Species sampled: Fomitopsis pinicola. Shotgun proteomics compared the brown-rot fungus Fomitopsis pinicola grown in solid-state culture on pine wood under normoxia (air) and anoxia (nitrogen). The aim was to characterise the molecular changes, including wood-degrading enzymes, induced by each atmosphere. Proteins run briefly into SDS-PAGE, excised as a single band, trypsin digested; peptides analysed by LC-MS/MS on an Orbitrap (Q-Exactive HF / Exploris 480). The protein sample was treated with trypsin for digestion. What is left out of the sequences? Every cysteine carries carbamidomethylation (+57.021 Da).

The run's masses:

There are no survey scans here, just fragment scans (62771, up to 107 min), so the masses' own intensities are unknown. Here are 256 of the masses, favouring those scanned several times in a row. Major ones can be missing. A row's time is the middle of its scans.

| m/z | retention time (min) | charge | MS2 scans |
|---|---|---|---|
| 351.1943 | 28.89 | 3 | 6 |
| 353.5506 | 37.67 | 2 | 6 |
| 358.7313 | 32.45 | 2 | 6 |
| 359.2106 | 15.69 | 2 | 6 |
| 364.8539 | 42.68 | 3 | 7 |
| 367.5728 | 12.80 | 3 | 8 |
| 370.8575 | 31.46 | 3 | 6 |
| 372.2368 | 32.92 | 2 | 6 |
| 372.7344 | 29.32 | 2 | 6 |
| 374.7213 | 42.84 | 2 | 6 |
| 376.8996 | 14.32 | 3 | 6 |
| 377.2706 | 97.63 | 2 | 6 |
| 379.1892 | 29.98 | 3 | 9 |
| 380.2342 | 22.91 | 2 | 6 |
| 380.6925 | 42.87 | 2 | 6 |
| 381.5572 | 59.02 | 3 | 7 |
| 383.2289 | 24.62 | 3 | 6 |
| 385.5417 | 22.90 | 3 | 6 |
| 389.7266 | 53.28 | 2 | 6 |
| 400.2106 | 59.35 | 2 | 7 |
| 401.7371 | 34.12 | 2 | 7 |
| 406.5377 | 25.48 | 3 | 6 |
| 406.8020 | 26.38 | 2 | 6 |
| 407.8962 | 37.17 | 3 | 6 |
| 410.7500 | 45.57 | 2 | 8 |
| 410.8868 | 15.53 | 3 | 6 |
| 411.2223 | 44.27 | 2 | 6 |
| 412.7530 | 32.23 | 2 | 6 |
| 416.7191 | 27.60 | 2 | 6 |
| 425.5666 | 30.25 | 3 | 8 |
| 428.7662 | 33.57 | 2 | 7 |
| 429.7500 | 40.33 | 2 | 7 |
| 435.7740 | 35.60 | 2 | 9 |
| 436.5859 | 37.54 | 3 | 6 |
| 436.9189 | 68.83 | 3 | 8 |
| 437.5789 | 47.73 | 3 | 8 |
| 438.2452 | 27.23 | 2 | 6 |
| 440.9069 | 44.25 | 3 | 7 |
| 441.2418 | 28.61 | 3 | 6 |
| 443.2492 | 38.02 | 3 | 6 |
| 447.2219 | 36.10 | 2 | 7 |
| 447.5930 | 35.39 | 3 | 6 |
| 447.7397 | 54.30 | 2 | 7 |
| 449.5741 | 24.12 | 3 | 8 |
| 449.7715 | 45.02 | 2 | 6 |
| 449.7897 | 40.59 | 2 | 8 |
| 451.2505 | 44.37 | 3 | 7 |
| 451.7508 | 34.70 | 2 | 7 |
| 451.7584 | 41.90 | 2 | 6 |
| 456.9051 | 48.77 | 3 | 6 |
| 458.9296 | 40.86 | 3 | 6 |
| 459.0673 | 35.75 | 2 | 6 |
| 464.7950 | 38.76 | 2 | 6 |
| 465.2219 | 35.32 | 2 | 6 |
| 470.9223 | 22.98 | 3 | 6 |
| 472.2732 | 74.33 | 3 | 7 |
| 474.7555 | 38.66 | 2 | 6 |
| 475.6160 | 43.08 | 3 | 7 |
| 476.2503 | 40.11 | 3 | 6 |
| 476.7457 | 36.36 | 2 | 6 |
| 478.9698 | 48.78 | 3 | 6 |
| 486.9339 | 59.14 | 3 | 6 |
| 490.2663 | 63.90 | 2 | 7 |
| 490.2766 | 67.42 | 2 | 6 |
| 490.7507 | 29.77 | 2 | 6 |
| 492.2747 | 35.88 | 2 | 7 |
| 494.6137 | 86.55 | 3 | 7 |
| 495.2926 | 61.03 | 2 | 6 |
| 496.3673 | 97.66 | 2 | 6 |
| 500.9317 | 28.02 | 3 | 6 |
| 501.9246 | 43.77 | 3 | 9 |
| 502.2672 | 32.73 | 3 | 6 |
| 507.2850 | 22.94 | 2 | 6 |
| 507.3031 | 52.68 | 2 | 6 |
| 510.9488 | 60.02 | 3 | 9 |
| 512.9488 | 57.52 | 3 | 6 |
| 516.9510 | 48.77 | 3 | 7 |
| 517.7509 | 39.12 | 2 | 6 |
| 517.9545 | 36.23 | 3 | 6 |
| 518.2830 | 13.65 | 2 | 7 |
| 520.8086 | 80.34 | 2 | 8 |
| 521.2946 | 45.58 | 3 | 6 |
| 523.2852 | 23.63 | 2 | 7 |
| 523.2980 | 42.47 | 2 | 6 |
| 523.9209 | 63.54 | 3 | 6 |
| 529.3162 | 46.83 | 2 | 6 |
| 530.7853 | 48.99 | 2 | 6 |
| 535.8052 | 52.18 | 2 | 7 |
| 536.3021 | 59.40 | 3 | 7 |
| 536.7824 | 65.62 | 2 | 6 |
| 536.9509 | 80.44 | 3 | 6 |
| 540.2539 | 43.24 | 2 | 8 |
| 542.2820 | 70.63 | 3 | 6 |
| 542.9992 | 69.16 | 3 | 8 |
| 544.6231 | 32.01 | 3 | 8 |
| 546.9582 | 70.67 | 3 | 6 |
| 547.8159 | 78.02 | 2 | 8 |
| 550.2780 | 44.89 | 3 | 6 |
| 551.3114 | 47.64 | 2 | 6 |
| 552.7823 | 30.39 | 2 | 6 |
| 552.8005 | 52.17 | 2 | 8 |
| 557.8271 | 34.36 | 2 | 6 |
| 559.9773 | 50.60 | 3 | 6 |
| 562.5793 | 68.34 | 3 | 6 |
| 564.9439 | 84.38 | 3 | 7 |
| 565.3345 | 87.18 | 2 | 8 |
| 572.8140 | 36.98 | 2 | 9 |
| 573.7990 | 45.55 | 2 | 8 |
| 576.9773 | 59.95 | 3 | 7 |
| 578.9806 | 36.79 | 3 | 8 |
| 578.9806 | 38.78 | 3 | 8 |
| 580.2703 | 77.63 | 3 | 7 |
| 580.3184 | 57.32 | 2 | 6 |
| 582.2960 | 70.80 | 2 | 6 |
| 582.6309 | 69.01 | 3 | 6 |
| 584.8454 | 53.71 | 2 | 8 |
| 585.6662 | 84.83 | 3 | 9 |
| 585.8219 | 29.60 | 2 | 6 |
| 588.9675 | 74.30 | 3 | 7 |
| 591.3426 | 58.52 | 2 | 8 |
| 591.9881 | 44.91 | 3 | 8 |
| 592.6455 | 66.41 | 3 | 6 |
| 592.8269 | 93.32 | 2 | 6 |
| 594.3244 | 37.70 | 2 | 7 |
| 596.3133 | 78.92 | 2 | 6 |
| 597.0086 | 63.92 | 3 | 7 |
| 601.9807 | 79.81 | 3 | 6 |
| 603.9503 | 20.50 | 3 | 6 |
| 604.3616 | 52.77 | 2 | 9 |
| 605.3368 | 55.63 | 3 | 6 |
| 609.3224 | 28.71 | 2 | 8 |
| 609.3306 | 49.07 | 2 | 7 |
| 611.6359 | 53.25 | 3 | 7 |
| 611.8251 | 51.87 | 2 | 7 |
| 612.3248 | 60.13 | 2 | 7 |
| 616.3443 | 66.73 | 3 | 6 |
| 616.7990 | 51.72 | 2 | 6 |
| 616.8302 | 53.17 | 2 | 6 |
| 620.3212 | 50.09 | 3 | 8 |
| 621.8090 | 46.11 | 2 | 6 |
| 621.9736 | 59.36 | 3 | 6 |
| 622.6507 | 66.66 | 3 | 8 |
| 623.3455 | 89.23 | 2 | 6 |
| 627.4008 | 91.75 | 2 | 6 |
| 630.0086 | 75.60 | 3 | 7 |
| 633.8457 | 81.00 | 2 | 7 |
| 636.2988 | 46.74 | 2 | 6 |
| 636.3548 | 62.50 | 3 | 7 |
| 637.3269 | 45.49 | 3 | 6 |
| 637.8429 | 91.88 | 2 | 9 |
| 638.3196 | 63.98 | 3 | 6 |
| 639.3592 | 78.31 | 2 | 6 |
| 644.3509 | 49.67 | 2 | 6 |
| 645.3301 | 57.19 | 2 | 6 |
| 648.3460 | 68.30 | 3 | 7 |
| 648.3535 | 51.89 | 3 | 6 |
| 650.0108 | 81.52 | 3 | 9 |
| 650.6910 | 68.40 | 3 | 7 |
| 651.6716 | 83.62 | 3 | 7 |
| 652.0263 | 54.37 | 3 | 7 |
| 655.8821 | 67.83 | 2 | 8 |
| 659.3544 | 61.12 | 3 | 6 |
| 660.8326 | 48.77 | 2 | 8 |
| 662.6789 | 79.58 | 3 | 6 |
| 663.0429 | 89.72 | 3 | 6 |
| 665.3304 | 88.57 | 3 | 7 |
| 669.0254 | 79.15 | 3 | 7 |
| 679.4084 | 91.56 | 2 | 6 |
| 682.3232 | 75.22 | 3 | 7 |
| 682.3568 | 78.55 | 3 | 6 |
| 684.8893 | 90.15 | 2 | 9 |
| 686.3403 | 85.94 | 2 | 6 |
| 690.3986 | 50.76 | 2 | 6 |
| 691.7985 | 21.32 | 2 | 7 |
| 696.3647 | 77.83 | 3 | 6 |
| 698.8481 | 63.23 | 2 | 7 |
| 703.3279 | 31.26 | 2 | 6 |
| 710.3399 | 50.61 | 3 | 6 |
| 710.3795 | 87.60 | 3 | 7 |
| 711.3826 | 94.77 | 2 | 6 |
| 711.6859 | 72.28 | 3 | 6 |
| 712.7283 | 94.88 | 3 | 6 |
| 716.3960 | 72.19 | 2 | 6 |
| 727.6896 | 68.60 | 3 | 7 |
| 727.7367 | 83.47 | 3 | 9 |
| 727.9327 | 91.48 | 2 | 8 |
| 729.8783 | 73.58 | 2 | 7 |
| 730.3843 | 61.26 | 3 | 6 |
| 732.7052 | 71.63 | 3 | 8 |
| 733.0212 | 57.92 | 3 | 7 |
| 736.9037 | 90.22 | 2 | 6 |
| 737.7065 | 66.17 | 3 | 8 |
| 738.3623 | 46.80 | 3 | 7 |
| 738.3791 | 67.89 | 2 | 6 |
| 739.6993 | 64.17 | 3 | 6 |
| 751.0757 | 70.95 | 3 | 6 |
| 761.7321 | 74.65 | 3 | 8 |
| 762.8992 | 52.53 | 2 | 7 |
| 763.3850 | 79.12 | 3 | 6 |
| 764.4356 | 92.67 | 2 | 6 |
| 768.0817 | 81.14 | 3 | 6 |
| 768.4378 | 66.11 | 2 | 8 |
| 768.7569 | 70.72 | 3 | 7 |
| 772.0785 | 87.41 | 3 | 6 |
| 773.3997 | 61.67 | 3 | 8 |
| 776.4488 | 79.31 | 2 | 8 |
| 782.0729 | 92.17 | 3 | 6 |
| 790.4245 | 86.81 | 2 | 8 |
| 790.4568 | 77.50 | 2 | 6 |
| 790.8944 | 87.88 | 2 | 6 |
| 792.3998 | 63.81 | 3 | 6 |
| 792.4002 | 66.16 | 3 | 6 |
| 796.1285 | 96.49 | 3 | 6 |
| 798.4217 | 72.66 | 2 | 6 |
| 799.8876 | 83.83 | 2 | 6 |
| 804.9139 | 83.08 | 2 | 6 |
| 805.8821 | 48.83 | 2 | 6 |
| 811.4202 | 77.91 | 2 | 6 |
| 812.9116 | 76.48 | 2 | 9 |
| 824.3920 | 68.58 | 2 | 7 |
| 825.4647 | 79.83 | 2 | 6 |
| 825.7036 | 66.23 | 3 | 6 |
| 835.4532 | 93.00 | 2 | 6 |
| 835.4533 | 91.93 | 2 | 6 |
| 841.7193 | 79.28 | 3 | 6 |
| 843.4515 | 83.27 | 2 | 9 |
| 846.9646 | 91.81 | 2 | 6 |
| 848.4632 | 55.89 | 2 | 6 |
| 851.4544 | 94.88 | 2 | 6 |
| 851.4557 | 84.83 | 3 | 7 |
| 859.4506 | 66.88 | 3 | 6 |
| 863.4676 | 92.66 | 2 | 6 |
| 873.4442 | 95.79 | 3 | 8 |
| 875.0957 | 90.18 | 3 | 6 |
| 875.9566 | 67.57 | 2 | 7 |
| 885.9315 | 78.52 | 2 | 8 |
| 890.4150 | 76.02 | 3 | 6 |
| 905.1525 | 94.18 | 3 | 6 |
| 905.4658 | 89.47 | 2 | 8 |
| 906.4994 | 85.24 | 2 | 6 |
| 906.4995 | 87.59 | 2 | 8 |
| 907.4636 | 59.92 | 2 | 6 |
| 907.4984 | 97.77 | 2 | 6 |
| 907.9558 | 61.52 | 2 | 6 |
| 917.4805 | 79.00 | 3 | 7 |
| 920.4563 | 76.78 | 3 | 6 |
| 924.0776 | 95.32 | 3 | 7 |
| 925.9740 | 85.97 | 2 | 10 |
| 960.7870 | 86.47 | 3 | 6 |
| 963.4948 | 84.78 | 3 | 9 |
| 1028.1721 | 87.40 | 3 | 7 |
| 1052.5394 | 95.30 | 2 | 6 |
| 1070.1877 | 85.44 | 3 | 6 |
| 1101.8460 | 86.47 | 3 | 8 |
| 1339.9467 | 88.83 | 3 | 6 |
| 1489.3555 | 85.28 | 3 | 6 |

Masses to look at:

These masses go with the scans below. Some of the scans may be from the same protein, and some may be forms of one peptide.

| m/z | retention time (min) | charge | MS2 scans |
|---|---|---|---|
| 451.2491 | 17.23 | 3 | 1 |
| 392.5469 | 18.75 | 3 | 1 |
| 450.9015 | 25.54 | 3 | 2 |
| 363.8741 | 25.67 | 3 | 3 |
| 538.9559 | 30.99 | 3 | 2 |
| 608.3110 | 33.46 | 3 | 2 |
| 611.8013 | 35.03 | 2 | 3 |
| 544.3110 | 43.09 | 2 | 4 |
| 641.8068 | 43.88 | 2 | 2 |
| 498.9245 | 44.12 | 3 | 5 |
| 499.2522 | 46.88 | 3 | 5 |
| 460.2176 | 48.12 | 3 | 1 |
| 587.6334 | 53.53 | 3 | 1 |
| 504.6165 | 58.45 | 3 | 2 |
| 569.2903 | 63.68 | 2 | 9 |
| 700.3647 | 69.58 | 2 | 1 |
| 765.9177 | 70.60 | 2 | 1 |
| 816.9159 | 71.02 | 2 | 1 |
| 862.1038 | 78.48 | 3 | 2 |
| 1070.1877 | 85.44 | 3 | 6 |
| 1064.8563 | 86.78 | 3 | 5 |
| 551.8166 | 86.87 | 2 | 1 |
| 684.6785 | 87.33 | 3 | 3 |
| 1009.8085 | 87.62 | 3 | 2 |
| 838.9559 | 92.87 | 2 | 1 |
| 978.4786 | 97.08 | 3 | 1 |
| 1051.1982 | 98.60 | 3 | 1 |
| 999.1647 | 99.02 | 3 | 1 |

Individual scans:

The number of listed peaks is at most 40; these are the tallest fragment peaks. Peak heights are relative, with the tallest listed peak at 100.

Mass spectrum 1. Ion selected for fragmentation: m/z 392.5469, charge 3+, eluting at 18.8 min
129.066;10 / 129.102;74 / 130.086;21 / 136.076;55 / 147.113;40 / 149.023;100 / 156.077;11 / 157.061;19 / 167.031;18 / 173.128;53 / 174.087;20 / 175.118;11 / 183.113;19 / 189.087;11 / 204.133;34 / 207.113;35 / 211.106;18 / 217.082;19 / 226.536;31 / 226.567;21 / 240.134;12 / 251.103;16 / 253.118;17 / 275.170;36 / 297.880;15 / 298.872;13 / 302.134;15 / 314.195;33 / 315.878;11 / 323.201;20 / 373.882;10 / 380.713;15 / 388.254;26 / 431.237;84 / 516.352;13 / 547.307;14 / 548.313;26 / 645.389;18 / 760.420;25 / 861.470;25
Proposed peptide: NSLTDEKLAGK (confidence 0.99)
Protein: Transcriptional coregulator SSA1 (FOMPIDRAFT_1021155, S8ET35, Fomitopsis schrenkii)
Marked peaks: 147.113 y1 | 204.133 y2 | 275.170 y3 | 388.254 y4 | 516.352 y5 | 645.389 y6 | 323.201 y6^2 | 760.420 y7 | 380.713 y7^2 | 861.470 y8 | 431.237 y8^2 | 129.102 y1-H2O | 130.086 y1-NH3 | 314.195 y6-H2O^2 | 174.087 a2

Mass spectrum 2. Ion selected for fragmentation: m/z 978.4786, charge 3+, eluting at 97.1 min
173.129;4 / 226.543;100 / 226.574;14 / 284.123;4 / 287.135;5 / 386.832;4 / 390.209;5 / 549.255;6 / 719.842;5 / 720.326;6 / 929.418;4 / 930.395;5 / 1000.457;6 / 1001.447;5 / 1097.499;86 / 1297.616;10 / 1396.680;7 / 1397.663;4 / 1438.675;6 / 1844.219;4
Proposed peptide: ETAESYLGTTVTNAVVTVPAYFNDSQR (confidence 0.90)
Protein: Transcriptional coregulator SSA1 (FOMPIDRAFT_1021155, S8ET35, Fomitopsis schrenkii)
Marked peaks: 390.209 y3 | 929.418 y7 | 1000.457 y8 | 1097.499 y9 | 549.255 y9^2 | 1297.616 y11 | 1396.680 y12 | 1438.675 b14 | 284.123 b3-H2O | 287.135 int(TNA)

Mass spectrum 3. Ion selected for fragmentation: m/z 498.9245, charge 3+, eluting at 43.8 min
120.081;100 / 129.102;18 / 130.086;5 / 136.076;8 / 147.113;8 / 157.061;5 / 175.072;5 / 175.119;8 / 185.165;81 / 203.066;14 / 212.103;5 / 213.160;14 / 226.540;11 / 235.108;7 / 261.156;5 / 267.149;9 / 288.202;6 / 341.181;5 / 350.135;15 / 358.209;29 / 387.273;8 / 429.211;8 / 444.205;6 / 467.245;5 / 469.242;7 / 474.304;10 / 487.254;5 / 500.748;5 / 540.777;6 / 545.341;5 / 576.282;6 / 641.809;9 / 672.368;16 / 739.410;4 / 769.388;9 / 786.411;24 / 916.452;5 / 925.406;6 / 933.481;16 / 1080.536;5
Proposed peptide: LVSDFFNGKEPNK (confidence 0.99)
Protein: Transcriptional coregulator SSA1 (FOMPIDRAFT_1021155, S8ET35, Fomitopsis schrenkii)
Marked peaks: 147.113 y1 | 261.156 y2 | 358.209 y3 | 487.254 y4 | 672.368 y6 | 786.411 y7 | 933.481 y8 | 467.245 y8^2 | 540.777 y9^2 | 641.809 y11^2 | 213.160 b2 | 129.102 y1-H2O | 130.086 y1-NH3 | 341.181 y3-NH3 | 469.242 y4-H2O | 769.388 y7-NH3 | 916.452 y8-NH3 | 185.165 a2 | 175.072 int(SD-CO) | 203.066 int(SD) | 212.103 int(PN) | 350.135 int(SDF) | 429.211 int(NGKE) | 120.081 imm. F

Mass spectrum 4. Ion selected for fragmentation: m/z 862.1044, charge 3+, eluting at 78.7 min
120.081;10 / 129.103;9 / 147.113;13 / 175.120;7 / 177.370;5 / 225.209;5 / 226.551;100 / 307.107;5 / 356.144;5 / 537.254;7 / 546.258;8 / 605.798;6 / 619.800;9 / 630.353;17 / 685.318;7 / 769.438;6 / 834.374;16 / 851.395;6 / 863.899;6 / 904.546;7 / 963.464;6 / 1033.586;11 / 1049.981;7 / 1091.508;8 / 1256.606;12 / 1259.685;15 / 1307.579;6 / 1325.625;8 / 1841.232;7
Proposed peptide: VNYRGEDKEFSPEEISSMILLK (confidence 0.90)
Protein: Transcriptional coregulator SSA1 (FOMPIDRAFT_1021155, S8ET35, Fomitopsis schrenkii)
Marked peaks: 147.113 y1 | 904.546 y8 | 1033.586 y9 | 1259.685 y11 | 630.353 y11^2 | 834.374 b7 | 1091.508 b9 | 546.258 b9^2 | 619.800 b10^2 | 1325.625 b11 | 1049.981 b18^2 | 129.103 y1-H2O | 537.254 b9-H2O^2 | 1307.579 b11-H2O | 356.144 int(PEE) | 120.081 imm. F

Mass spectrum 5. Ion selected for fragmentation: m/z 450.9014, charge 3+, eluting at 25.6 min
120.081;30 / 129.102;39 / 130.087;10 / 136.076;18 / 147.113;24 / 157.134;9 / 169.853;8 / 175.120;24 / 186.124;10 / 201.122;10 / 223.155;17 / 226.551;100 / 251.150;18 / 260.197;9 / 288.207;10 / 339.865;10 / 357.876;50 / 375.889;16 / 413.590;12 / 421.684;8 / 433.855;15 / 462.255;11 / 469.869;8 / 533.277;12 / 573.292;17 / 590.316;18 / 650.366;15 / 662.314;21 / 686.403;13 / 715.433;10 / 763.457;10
Proposed peptide: KFADAEVQSDIK (confidence 0.99)
Protein: Transcriptional coregulator SSA1 (FOMPIDRAFT_1021155, S8ET35, Fomitopsis schrenkii)
Marked peaks: 147.113 y1 | 260.197 y2 | 462.255 y4 | 590.316 y5 | 533.277 b5 | 662.314 b6 | 129.102 y1-H2O | 130.087 y1-NH3 | 573.292 y5-NH3 | 120.081 imm. F

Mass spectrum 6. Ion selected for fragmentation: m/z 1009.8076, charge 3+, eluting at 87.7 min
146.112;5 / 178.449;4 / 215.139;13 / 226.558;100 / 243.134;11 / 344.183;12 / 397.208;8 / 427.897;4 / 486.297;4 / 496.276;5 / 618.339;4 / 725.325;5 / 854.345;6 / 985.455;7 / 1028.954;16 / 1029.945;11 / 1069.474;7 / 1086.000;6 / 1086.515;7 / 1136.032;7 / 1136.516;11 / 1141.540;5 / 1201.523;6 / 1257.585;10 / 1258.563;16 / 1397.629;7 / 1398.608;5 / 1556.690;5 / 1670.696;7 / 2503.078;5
Proposed peptide: LETAVNETISWLDSAQEASKEEYEER (confidence 0.90)
Protein: Transcriptional coregulator SSA1 (FOMPIDRAFT_1021155, S8ET35, Fomitopsis schrenkii)
Marked peaks: 854.345 y6 | 1069.474 y8 | 1397.629 y11 | 1670.696 y14 | 985.455 y16^2 | 1028.954 y17^2 | 1136.032 y19^2 | 1257.585 y21^2 | 243.134 b2 | 344.183 b3 | 397.208 b4-H2O | 496.276 b5-H2O | 215.139 a2

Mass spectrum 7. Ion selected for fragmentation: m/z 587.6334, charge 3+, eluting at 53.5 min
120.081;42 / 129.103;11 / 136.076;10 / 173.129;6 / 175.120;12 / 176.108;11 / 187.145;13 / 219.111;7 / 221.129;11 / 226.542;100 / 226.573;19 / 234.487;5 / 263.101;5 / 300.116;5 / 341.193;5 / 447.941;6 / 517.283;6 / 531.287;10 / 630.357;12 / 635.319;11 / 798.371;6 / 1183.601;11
Proposed peptide: FTESISLGKYPEAYR (confidence 0.90)
Protein: DUF1295-domain-containing protein (FOMPIDRAFT_73734, S8FH14, Fomitopsis schrenkii)
Marked peaks: 175.120 y1 | 635.319 y5 | 798.371 y6 | 1183.601 y10 | 221.129 a2 | 120.081 imm. F | 136.076 imm. Y

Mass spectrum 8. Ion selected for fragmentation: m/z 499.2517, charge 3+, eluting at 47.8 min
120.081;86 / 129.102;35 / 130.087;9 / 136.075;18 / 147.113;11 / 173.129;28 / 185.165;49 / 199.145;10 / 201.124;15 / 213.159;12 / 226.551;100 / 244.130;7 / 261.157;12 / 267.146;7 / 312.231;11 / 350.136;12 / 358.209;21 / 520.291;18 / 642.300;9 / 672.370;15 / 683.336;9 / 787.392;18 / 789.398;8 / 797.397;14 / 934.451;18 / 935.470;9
Relative to scan 3, this peptide measures about 0.98 Da heavier. Recurring here: scan 3's b2, y1, y2, y3 and y6. Moved by the same mass, divided by the ion's charge: that scan's y7 to 787.392, y8 to 934.451, y11^2 to 642.300.
Proposed peptide: LVSDFFN(deam)GKEPNK (confidence 0.99)
Protein: Transcriptional coregulator SSA1 (FOMPIDRAFT_1021155, S8ET35, Fomitopsis schrenkii)
Marked peaks: 147.113 y1 | 261.157 y2 | 358.209 y3 | 244.130 y4^2 | 672.370 y6 | 787.392 y7 | 934.451 y8 | 642.300 y11^2 | 213.159 b2 | 129.102 y1-H2O | 130.087 y1-NH3 | 185.165 a2 | 350.136 int(SDF) | 120.081 imm. F

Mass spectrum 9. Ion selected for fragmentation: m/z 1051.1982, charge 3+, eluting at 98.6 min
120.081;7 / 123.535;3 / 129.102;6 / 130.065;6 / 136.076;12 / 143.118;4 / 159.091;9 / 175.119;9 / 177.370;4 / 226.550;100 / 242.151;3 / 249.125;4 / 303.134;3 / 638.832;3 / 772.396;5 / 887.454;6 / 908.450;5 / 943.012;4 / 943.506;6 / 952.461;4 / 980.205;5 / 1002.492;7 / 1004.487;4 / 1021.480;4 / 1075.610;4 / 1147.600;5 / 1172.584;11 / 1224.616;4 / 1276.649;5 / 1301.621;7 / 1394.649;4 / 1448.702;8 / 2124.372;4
Proposed peptide: RTLSSATQTSIEIDSLFEGIDFYTSLTR (confidence 0.60); alternatively another sequence or form (confidence 0.40)
Protein: Transcriptional coregulator SSA1 (FOMPIDRAFT_1021155, S8ET35, Fomitopsis schrenkii), if the peptide is right
Marked peaks: 175.119 y1 | 887.454 y7 | 1002.492 y8 | 1172.584 y10 | 1301.621 y11 | 1448.702 y12 | 772.396 y13-H2O^2 | 120.081 imm. F | 136.076 imm. Y

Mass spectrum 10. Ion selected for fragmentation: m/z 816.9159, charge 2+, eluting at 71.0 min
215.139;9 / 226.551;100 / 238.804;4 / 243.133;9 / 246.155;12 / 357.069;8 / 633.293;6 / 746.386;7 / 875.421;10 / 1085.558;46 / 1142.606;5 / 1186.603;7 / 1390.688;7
Proposed peptide: LEGFTPIELNASDAR (confidence 0.99)
Protein: Replication factor C subunit 1 (DAEQUDRAFT_660052, A0A165UA35, Daedalea quercina)
Marked peaks: 246.155 y2 | 633.293 y6 | 746.386 y7 | 875.421 y8 | 1085.558 y10 | 1186.603 y11 | 1390.688 y13 | 243.133 b2 | 215.139 a2

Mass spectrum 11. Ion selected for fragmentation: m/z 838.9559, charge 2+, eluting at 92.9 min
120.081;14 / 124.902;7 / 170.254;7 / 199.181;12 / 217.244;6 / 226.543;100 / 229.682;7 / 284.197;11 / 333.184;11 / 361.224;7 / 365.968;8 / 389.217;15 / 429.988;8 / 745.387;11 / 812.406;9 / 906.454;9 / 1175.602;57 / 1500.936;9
Proposed peptide: ILGFAPSFVLSPDGTR (confidence 0.90)
Protein: Nephrocystin 3-like N-terminal domain-containing protein (FOMPIDRAFT_80560, S8FGK1, Fomitopsis schrenkii)
Marked peaks: 333.184 y3 | 745.387 y7 | 1175.602 y11 | 284.197 b3 | 199.181 a2 | 389.217 int(LGFA) | 120.081 imm. F

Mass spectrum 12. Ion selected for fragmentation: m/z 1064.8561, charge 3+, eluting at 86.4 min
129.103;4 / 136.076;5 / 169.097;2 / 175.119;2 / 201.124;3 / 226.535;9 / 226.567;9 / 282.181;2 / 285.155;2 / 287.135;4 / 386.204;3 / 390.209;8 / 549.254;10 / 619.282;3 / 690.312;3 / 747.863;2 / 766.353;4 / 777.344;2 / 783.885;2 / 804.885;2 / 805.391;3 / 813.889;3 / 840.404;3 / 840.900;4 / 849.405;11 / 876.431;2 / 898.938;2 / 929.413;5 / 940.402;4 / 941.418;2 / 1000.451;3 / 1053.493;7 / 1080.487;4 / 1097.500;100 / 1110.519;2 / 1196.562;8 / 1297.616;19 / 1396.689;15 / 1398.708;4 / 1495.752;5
Compared with scan 2, the neutral mass is about 259.13 Da heavier. Shared peaks include scan 2's y3, y7, y8, y9, y9^2, y11 and y12.
Proposed peptide: MKETAESYLGTTVTNAVVTVPAYFNDSQR (confidence 0.99)
Protein: Transcriptional coregulator SSA1 (FOMPIDRAFT_1021155, S8ET35, Fomitopsis schrenkii)
Marked peaks: 175.119 y1 | 390.209 y3 | 619.282 y5 | 766.353 y6 | 929.413 y7 | 1000.451 y8 | 1097.500 y9 | 549.254 y9^2 | 1196.562 y10 | 1297.616 y11 | 1396.689 y12 | 1495.752 y13 | 690.312 b6 | 777.344 b7 | 940.402 b8 | 1053.493 b9 | 1110.519 b10 | 813.889 b15^2 | 849.405 b16^2 | 898.938 b17^2 | 1080.487 y9-NH3 | 747.863 b14-H2O^2 | 804.885 b15-H2O^2 | 840.404 b16-H2O^2 | 840.900 b16-NH3^2 | 169.097 int(PA) | 201.124 int(TV) | 285.155 int(NAV) | 287.135 int(TNA) | 386.204 int(VTNA) | 136.076 imm. Y | 805.391 b15-H2O^2 13C

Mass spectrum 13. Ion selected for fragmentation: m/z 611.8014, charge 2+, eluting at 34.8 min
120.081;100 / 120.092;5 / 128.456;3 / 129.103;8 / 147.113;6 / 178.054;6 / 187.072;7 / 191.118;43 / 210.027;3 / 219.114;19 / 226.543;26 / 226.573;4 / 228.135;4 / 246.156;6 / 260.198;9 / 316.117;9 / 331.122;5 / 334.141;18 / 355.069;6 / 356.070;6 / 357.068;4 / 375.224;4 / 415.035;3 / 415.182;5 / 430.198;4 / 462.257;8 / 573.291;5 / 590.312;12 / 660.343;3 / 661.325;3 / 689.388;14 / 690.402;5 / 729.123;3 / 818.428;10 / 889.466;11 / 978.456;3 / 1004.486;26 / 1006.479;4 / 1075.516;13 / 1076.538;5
Relative to scan 5, the neutral mass is about 128.09 Da lighter. The peaks in common include that scan's y1, y2, y4 and y5.
Proposed peptide: FADAEVQSDIK (confidence 0.99)
Protein: Transcriptional coregulator SSA1 (FOMPIDRAFT_1021155, S8ET35, Fomitopsis schrenkii)
Marked peaks: 147.113 y1 | 260.198 y2 | 375.224 y3 | 462.257 y4 | 590.312 y5 | 689.388 y6 | 818.428 y7 | 889.466 y8 | 1004.486 y9 | 219.114 b2 | 334.141 b3 | 129.103 y1-H2O | 573.291 y5-NH3 | 191.118 a2 | 187.072 int(AD) | 228.135 int(VQ) | 316.117 int(DAE) | 415.182 int(DAEV) | 430.198 int(VQSD) | 120.081 imm. F

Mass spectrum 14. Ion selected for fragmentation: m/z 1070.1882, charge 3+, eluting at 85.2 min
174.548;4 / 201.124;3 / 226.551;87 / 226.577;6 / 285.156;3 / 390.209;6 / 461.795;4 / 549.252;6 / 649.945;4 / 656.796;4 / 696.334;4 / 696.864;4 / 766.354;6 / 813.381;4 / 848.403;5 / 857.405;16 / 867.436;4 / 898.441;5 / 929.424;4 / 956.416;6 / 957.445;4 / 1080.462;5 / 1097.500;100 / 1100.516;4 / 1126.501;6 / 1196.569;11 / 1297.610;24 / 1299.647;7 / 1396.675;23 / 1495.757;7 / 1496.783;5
Relative to scan 12, this peptide measures about 16.00 Da heavier. Recurring here: that scan's y6, y7, y9, y9^2, y10, y11, y12 and y13. Shifted by that mass, divided by the ion's charge: scan 12's b8 to 956.416, b10 to 1126.501, b16^2 to 857.405.
Proposed peptide: M(ox)KETAESYLGTTVTNAVVTVPAYFNDSQR (confidence 0.90)
Protein: Transcriptional coregulator SSA1 (FOMPIDRAFT_1021155, S8ET35, Fomitopsis schrenkii)
Marked peaks: 390.209 y3 | 766.354 y6 | 929.424 y7 | 1097.500 y9 | 549.252 y9^2 | 1196.569 y10 | 1297.610 y11 | 1396.675 y12 | 1495.757 y13 | 956.416 b8 | 1126.501 b10 | 857.405 b16^2 | 1080.462 y9-NH3 | 813.381 b15-NH3^2 | 848.403 b16-H2O^2 | 898.441 b17-NH3^2 | 201.124 int(TV) | 285.156 int(NAV)

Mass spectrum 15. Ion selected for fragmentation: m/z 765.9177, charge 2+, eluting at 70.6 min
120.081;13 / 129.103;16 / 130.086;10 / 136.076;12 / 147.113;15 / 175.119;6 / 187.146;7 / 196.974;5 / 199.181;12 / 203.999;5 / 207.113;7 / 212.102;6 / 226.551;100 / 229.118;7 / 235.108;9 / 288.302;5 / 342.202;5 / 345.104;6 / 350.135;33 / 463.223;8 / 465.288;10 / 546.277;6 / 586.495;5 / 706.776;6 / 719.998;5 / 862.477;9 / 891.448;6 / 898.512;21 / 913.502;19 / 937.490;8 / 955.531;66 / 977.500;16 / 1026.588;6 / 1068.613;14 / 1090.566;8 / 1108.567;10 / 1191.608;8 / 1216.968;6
Proposed peptide: AYDLLGPQGLQVTR (confidence 0.90)
Protein: J domain-containing protein (FOMPIDRAFT_160083, S8E203, Fomitopsis schrenkii)
Marked peaks: 175.119 y1 | 898.512 y8 | 955.531 y9 | 1068.613 y10 | 235.108 b2 | 350.135 b3 | 463.223 b4 | 207.113 a2 | 342.202 int(DLL) | 136.076 imm. Y

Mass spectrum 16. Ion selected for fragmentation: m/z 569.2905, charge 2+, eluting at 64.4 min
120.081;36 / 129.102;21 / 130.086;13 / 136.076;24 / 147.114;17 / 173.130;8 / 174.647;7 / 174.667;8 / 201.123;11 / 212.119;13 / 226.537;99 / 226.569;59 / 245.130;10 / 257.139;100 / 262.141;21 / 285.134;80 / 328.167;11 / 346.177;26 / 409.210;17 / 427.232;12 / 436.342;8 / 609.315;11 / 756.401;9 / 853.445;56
Proposed peptide: HFPFTVFDK (confidence 0.99)
Protein: Transcriptional coregulator SSA1 (FOMPIDRAFT_1021155, S8ET35, Fomitopsis schrenkii)
Marked peaks: 147.114 y1 | 262.141 y2 | 409.210 y3 | 609.315 y5 | 756.401 y6 | 853.445 y7 | 427.232 y7^2 | 285.134 b2 | 129.102 y1-H2O | 130.086 y1-NH3 | 257.139 a2 | 173.130 int(TV-CO) | 201.123 int(TV) | 245.130 int(FP) | 328.167 int(PFT-H2O) | 346.177 int(PFT) | 120.081 imm. F

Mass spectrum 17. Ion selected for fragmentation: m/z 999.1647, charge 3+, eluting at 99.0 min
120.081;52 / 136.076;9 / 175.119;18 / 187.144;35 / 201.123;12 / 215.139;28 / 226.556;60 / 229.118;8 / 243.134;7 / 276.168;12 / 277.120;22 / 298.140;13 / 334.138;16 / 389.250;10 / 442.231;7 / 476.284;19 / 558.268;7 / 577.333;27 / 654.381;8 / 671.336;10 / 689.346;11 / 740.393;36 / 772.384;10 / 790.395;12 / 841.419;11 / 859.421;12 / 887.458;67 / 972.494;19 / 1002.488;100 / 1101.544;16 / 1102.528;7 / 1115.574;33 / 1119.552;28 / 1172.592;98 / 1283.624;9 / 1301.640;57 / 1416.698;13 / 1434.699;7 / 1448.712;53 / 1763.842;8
Proposed peptide: TLSSATQTSIEIDSLFEGIDFYTSLTR (confidence 0.99)
Protein: Transcriptional coregulator SSA1 (FOMPIDRAFT_1021155, S8ET35, Fomitopsis schrenkii)
Marked peaks: 175.119 y1 | 276.168 y2 | 389.250 y3 | 476.284 y4 | 577.333 y5 | 740.393 y6 | 887.458 y7 | 1002.488 y8 | 1115.574 y9 | 1172.592 y10 | 1301.640 y11 | 1448.712 y12 | 1763.842 y15 | 215.139 b2 | 689.346 b7 | 790.395 b8 | 1119.552 b11 | 1434.699 b14 | 1283.624 y11-H2O | 442.231 b5-H2O | 671.336 b7-H2O | 772.384 b8-H2O | 859.421 b9-H2O | 972.494 b10-H2O | 1101.544 b11-H2O | 1102.528 b11-NH3 | 1416.698 b14-H2O | 187.144 a2 | 201.123 int(LS) | 229.118 int(ID) | 243.134 int(IE) | 277.120 int(FE) | 334.138 int(FEG) | 120.081 imm. F | 136.076 imm. Y

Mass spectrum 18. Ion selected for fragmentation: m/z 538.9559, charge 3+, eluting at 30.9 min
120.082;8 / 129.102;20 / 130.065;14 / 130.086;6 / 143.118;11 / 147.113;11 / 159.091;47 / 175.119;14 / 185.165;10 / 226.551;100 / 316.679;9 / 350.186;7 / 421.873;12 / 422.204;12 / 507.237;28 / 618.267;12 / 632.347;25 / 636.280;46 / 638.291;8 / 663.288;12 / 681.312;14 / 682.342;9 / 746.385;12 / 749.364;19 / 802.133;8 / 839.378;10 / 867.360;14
Proposed peptide: QKELEAVANPIM(ox)QK (confidence 0.90)
Protein: Transcriptional coregulator SSA1 (FOMPIDRAFT_1021155, S8ET35, Fomitopsis schrenkii)
Marked peaks: 147.113 y1 | 422.204 y3 | 632.347 y5 | 316.679 y5^2 | 746.385 y6 | 350.186 b6^2 | 129.102 y1-H2O | 130.086 y1-NH3 | 682.342 b6-NH3

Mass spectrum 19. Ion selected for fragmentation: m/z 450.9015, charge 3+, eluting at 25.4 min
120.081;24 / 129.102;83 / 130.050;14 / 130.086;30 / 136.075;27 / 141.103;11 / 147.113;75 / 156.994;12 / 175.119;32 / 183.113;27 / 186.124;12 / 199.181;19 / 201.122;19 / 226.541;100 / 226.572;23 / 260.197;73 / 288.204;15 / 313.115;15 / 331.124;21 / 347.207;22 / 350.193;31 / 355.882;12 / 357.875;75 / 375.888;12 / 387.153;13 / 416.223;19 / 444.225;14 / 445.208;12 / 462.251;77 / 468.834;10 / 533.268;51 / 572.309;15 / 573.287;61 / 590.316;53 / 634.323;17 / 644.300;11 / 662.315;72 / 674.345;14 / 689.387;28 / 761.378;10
The same precursor as scan 5 and at about the same time. Recurring here: scan 5's b5, b6, y1, y2, y4 and y5.
Proposed peptide: KFADAEVQSDIK (confidence 0.99)
Protein: Transcriptional coregulator SSA1 (FOMPIDRAFT_1021155, S8ET35, Fomitopsis schrenkii)
Marked peaks: 147.113 y1 | 260.197 y2 | 462.251 y4 | 590.316 y5 | 689.387 y6 | 347.207 b3 | 533.268 b5 | 662.315 b6 | 761.378 b7 | 129.102 y1-H2O | 130.086 y1-NH3 | 572.309 y5-H2O | 573.287 y5-NH3 | 444.225 b4-H2O | 445.208 b4-NH3 | 644.300 b6-H2O | 634.323 a6 | 313.115 int(QSD-H2O) | 331.124 int(QSD) | 387.153 int(ADAE) | 120.081 imm. F

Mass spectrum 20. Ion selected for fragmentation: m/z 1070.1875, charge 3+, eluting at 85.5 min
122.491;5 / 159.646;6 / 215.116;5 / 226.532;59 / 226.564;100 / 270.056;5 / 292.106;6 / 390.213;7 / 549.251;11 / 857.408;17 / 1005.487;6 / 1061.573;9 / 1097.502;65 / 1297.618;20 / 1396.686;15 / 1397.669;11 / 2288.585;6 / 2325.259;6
Same precursor as scan 14 and at about the same time. The peaks in common include scan 14's b16^2, y3, y9, y9^2, y11 and y12.
Proposed peptide: M(ox)KETAESYLGTTVTNAVVTVPAYFNDSQR (confidence 0.60); alternatively another sequence or form (confidence 0.40)
Protein: Transcriptional coregulator SSA1 (FOMPIDRAFT_1021155, S8ET35, Fomitopsis schrenkii), if the peptide is right
Marked peaks: 390.213 y3 | 1097.502 y9 | 549.251 y9^2 | 1297.618 y11 | 1396.686 y12 | 857.408 b16^2 | 1005.487 b9-CH4SO

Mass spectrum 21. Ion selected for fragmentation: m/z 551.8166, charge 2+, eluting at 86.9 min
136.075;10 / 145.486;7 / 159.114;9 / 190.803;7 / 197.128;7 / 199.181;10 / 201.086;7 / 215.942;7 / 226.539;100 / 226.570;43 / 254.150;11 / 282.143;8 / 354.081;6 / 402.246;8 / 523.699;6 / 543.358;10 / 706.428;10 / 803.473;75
Proposed peptide: (ac)-ASVPYAALIR (confidence 0.90)
Protein: DUF1295-domain-containing protein (FOMPIDRAFT_73734, S8FH14, Fomitopsis schrenkii)
Marked peaks: 543.358 y5 | 803.473 y7 | 201.086 b2 | 282.143 b3-H2O | 136.075 imm. Y

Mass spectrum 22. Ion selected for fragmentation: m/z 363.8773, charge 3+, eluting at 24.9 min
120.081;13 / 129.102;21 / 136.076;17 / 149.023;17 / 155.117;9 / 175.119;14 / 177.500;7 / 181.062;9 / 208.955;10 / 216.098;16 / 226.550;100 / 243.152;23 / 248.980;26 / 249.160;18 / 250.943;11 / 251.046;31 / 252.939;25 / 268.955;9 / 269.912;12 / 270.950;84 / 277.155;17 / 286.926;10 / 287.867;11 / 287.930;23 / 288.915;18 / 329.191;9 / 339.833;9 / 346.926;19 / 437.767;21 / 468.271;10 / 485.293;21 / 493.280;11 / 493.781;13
Proposed peptide: SQLYIPGRR (confidence 0.90)
Protein: J domain-containing protein (FOMPIDRAFT_160083, S8E203, Fomitopsis schrenkii)
Marked peaks: 175.119 y1 | 485.293 y4 | 243.152 y4^2 | 437.767 y7^2 | 216.098 b2 | 468.271 y4-NH3 | 493.280 y8-NH3^2 | 136.076 imm. Y | 493.781 y8-NH3^2 13C

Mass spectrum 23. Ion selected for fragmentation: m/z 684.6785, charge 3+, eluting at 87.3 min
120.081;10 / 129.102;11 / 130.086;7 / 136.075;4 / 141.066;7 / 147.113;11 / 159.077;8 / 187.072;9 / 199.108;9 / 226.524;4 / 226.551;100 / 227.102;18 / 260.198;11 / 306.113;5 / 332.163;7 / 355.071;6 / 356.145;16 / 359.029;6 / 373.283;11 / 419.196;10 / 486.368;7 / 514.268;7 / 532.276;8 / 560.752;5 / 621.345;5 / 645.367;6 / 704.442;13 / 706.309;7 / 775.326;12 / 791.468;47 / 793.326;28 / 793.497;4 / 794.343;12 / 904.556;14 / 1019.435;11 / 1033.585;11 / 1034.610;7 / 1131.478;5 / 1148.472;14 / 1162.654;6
Relative to scan 4, the neutral mass is about 532.28 Da lighter. Recurring here: scan 4's y1, y8 and y9.
Proposed peptide: GEDKEFSPEEISSMILLK (confidence 0.99)
Protein: Transcriptional coregulator SSA1 (FOMPIDRAFT_1021155, S8ET35, Fomitopsis schrenkii)
Marked peaks: 147.113 y1 | 260.198 y2 | 373.283 y3 | 486.368 y4 | 704.442 y6 | 791.468 y7 | 904.556 y8 | 1033.585 y9 | 1162.654 y10 | 187.072 b2 | 706.309 b6 | 793.326 b7 | 1019.435 b9 | 1148.472 b10 | 129.102 y1-H2O | 130.086 y1-NH3 | 621.345 y11-H2O^2 | 775.326 b7-H2O | 159.077 a2 | 199.108 int(PE-CO) | 227.102 int(PE) | 306.113 int(SSM) | 332.163 int(FSP) | 356.145 int(PEE) | 419.196 int(ISSM) | 120.081 imm. F

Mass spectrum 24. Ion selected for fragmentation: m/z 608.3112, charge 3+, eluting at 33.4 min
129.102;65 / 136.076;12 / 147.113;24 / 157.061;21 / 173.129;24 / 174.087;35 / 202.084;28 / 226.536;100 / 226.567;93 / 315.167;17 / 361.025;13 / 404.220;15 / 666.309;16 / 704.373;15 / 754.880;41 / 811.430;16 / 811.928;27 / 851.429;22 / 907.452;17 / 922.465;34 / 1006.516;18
Against scan 1, the neutral mass is about 647.29 Da heavier. Recurring here: scan 1's y1. Shifted by that mass, divided by the ion's charge: that scan's y2 to 851.429 (y8 here), y3 to 922.465 (y9 here), y7^2 to 704.373 (y13^2 here), y8^2 to 754.880 (y14^2 here).
Proposed peptide: NSLTDEKLAGKFDAADK (confidence 0.99)
Protein: Transcriptional coregulator SSA1 (FOMPIDRAFT_1021155, S8ET35, Fomitopsis schrenkii)
Marked peaks: 147.113 y1 | 404.220 y4 | 666.309 y6 | 851.429 y8 | 922.465 y9 | 704.373 y13^2 | 754.880 y14^2 | 811.430 y15^2 | 202.084 b2 | 315.167 b3 | 129.102 y1-H2O | 174.087 a2 | 811.928 y15^2 13C

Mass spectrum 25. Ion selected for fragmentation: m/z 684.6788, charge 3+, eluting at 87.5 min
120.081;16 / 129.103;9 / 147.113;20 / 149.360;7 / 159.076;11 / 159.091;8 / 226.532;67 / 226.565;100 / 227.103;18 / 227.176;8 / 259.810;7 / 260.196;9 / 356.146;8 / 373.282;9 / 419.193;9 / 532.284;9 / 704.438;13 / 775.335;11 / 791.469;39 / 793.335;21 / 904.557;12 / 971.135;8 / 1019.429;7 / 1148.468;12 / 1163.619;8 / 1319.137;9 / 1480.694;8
The same precursor as scan 23 and at about the same time. The peaks in common include scan 23's b9, b10, y1, y2, y3, y6, y7 and y8.
Proposed peptide: GEDKEFSPEEISSMILLK (confidence 0.90)
Protein: Transcriptional coregulator SSA1 (FOMPIDRAFT_1021155, S8ET35, Fomitopsis schrenkii)
Marked peaks: 147.113 y1 | 260.196 y2 | 373.282 y3 | 704.438 y6 | 791.469 y7 | 904.557 y8 | 793.335 b7 | 1019.429 b9 | 1148.468 b10 | 129.103 y1-H2O | 159.076 a2 | 356.146 int(PEE) | 419.193 int(ISSM) | 120.081 imm. F

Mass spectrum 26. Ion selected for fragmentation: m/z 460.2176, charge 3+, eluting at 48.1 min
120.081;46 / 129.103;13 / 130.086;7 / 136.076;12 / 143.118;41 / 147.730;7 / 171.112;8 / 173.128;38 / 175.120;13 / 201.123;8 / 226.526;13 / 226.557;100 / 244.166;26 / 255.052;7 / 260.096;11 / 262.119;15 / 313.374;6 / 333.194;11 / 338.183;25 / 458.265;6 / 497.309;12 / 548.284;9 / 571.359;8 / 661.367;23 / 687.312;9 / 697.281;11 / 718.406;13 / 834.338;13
Proposed peptide: GLFNIHDEDYR (confidence 0.95)
Protein: DUF1295-domain-containing protein (FOMPIDRAFT_73734, S8FH14, Fomitopsis schrenkii)
Marked peaks: 175.120 y1 | 338.183 y2 | 697.281 y5 | 834.338 y6 | 171.112 b2 | 143.118 a2 | 120.081 imm. F | 136.076 imm. Y

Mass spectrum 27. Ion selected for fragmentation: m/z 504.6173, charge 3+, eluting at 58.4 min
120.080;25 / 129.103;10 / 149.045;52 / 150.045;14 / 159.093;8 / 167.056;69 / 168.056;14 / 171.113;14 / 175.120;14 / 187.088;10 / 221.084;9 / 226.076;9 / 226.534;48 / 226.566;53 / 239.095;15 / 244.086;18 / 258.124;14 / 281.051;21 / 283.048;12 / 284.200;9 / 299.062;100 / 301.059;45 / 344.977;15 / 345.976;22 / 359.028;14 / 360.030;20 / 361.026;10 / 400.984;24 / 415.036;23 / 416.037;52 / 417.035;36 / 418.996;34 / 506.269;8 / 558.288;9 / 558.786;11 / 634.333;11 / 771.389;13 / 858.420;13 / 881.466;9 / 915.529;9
Proposed peptide: LGLLGTVSHQFSPR (confidence 0.65); alternatively IGLLGTVSHQFSPR (confidence 0.25)
Protein: J domain-containing protein (FOMPIDRAFT_160083, S8E203, Fomitopsis schrenkii)
Marked peaks under the best match: 175.120 y1 | 506.269 y4 | 634.333 y5 | 771.389 y6 | 858.420 y7 | 558.288 y10^2 | 171.113 b2 | 284.200 b3 | 120.080 imm. F | 558.786 y10^2 13C

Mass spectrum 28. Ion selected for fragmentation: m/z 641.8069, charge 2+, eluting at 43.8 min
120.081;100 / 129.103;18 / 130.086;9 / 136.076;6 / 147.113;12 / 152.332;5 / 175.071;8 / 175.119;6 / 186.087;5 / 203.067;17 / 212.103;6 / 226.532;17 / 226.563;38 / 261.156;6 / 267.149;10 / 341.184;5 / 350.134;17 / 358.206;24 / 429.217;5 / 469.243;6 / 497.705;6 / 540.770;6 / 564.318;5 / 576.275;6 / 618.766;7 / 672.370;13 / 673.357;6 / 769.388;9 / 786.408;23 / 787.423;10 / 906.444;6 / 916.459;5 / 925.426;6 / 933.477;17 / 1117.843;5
Compared with scan 3, the neutral mass is about 212.15 Da lighter. Shared peaks include that scan's y1, y2, y3, y6, y7, y8 and y9^2.
Proposed peptide: SDFFNGKEPNK (confidence 0.99)
Protein: Transcriptional coregulator SSA1 (FOMPIDRAFT_1021155, S8ET35, Fomitopsis schrenkii)
Marked peaks: 147.113 y1 | 261.156 y2 | 358.206 y3 | 672.370 y6 | 786.408 y7 | 933.477 y8 | 540.770 y9^2 | 203.067 b2 | 350.134 b3 | 129.103 y1-H2O | 130.086 y1-NH3 | 341.184 y3-NH3 | 469.243 y4-H2O | 769.388 y7-NH3 | 916.459 y8-NH3 | 175.071 a2 | 212.103 int(PN) | 120.081 imm. F

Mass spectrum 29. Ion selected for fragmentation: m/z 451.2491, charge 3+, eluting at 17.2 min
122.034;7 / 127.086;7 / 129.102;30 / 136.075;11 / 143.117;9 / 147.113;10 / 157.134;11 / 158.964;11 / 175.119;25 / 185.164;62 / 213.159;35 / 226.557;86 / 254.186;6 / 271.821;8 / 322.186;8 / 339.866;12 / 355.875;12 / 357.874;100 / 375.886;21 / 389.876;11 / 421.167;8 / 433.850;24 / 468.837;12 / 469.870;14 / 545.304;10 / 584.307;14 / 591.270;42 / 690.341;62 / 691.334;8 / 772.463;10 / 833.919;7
Proposed peptide: ALHEEKVELQR (confidence 0.90)
Protein: J domain-containing protein (FOMPIDRAFT_160083, S8E203, Fomitopsis schrenkii)
Marked peaks: 175.119 y1 | 545.304 y4 | 772.463 y6 | 584.307 y9^2 | 389.876 y9^3 | 322.186 b3 | 691.334 b6-NH3 | 157.134 a2

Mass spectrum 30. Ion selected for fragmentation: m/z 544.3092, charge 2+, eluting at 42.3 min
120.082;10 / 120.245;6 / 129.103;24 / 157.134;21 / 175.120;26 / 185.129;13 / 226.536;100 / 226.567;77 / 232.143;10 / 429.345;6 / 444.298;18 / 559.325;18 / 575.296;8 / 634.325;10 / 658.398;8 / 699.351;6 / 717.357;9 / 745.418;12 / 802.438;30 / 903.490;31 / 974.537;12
Proposed peptide: LATGSVDGLVR (confidence 0.99)
Protein: Nephrocystin 3-like N-terminal domain-containing protein (FOMPIDRAFT_80560, S8FGK1, Fomitopsis schrenkii)
Marked peaks: 175.120 y1 | 444.298 y4 | 559.325 y5 | 658.398 y6 | 745.418 y7 | 802.438 y8 | 903.490 y9 | 974.537 y10 | 185.129 b2 | 157.134 a2

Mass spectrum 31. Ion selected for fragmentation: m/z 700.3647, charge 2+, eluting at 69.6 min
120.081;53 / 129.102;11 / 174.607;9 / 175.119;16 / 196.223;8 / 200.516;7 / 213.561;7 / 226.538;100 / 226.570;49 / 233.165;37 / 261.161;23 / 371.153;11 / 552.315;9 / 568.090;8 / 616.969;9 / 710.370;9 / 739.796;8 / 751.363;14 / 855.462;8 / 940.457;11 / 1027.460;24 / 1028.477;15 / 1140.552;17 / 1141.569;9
Proposed peptide: unknown

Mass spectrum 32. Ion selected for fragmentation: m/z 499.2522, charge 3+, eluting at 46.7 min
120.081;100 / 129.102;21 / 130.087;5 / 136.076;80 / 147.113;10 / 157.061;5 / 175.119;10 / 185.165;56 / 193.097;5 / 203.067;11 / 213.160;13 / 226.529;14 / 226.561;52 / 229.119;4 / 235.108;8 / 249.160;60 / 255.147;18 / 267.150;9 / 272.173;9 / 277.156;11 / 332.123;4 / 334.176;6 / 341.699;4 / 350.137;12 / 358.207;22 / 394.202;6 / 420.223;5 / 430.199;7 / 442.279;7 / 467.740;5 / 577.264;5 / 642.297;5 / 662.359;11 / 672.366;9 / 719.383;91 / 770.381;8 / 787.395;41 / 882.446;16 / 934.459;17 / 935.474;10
The same precursor as scan 8. The peaks in common include that scan's b2, y1, y3, y6, y7, y8 and y11^2.
Proposed peptide: LVSDFFN(deam)GKEPNK (confidence 0.98)
Protein: Transcriptional coregulator SSA1 (FOMPIDRAFT_1021155, S8ET35, Fomitopsis schrenkii)
Marked peaks: 147.113 y1 | 358.207 y3 | 672.366 y6 | 787.395 y7 | 394.202 y7^2 | 934.459 y8 | 467.740 y8^2 | 642.297 y11^2 | 213.160 b2 | 129.102 y1-H2O | 130.087 y1-NH3 | 770.381 y7-NH3 | 185.165 a2 | 332.123 int(SDF-H2O) | 350.137 int(SDF) | 120.081 imm. F

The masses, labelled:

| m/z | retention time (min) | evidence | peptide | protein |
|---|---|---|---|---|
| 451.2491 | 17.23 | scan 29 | ALHEEKVELQR | J domain-containing protein (S8E203) |
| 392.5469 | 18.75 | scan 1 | NSLTDEKLAGK | Transcriptional coregulator SSA1 (S8ET35) |
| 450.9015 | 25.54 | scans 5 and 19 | KFADAEVQSDIK | Transcriptional coregulator SSA1 (S8ET35) |
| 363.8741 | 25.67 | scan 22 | SQLYIPGRR | J domain-containing protein (S8E203) |
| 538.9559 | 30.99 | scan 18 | QKELEAVANPIM(ox)QK | Transcriptional coregulator SSA1 (S8ET35) |
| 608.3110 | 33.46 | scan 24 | NSLTDEKLAGKFDAADK | Transcriptional coregulator SSA1 (S8ET35) |
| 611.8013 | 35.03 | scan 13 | FADAEVQSDIK | Transcriptional coregulator SSA1 (S8ET35) |
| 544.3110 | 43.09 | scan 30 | LATGSVDGLVR | Nephrocystin 3-like N-terminal domain-containing protein (S8FGK1) |
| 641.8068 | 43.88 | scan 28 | SDFFNGKEPNK | Transcriptional coregulator SSA1 (S8ET35) |
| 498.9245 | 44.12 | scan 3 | LVSDFFNGKEPNK | Transcriptional coregulator SSA1 (S8ET35) |
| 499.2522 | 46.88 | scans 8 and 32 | LVSDFFN(deam)GKEPNK | Transcriptional coregulator SSA1 (S8ET35) |
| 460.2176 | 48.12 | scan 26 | GLFNIHDEDYR | DUF1295-domain-containing protein (S8FH14) |
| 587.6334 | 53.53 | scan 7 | FTESISLGKYPEAYR | DUF1295-domain-containing protein (S8FH14) |
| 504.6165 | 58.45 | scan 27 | LGLLGTVSHQFSPR (I or L uncertain) | J domain-containing protein (S8E203) |
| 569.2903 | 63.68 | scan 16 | HFPFTVFDK | Transcriptional coregulator SSA1 (S8ET35) |
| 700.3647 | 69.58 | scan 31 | unlabelled | - |
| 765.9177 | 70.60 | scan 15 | AYDLLGPQGLQVTR | J domain-containing protein (S8E203) |
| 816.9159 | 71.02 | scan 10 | LEGFTPIELNASDAR | Replication factor C subunit 1 (A0A165UA35) |
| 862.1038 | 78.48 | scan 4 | VNYRGEDKEFSPEEISSMILLK | Transcriptional coregulator SSA1 (S8ET35) |
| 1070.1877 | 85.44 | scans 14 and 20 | M(ox)KETAESYLGTTVTNAVVTVPAYFNDSQR | Transcriptional coregulator SSA1 (S8ET35) |
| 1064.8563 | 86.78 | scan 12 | MKETAESYLGTTVTNAVVTVPAYFNDSQR | Transcriptional coregulator SSA1 (S8ET35) |
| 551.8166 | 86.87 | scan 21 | (ac)-ASVPYAALIR | DUF1295-domain-containing protein (S8FH14) |
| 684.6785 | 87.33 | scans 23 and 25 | GEDKEFSPEEISSMILLK | Transcriptional coregulator SSA1 (S8ET35) |
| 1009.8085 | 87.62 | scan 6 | LETAVNETISWLDSAQEASKEEYEER | Transcriptional coregulator SSA1 (S8ET35) |
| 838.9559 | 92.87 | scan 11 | ILGFAPSFVLSPDGTR | Nephrocystin 3-like N-terminal domain-containing protein (S8FGK1) |
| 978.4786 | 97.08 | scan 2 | ETAESYLGTTVTNAVVTVPAYFNDSQR | Transcriptional coregulator SSA1 (S8ET35) |
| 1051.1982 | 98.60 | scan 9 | RTLSSATQTSIEIDSLFEGIDFYTSLTR (uncertain) | Transcriptional coregulator SSA1 (S8ET35), if the peptide is right |
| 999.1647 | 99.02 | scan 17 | TLSSATQTSIEIDSLFEGIDFYTSLTR | Transcriptional coregulator SSA1 (S8ET35) |

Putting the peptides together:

- Scans 1, 2, 3, 4, 5, 6, 8, 12, 13, 14, 16, 17, 18, 19, 23, 24, 25, 28 and 32: 14 peptides of Transcriptional coregulator SSA1 (FOMPIDRAFT_1021155, S8ET35, Fomitopsis schrenkii). These scans cover residues 76-96, 104-154, 272-298, 348-360, 550-566 and 569-608 of its 653 residues. Scans 9 and 20 may belong here too.
- Scans 7, 21 and 26: 3 peptides of DUF1295-domain-containing protein (FOMPIDRAFT_73734, S8FH14, Fomitopsis schrenkii). These scans cover residues 2-11, 116-126 and 299-313 of its 359 residues.
- Scans 11 and 30: 2 peptides of Nephrocystin 3-like N-terminal domain-containing protein (FOMPIDRAFT_80560, S8FGK1, Fomitopsis schrenkii). These scans cover residues 697-707 and 854-869 of its 1181 residues.
- Scans 15, 22, 27 and 29: 4 peptides of J domain-containing protein (FOMPIDRAFT_160083, S8E203, Fomitopsis schrenkii). These scans cover residues 83-96, 210-223, 478-488 and 548-556 of its 606 residues.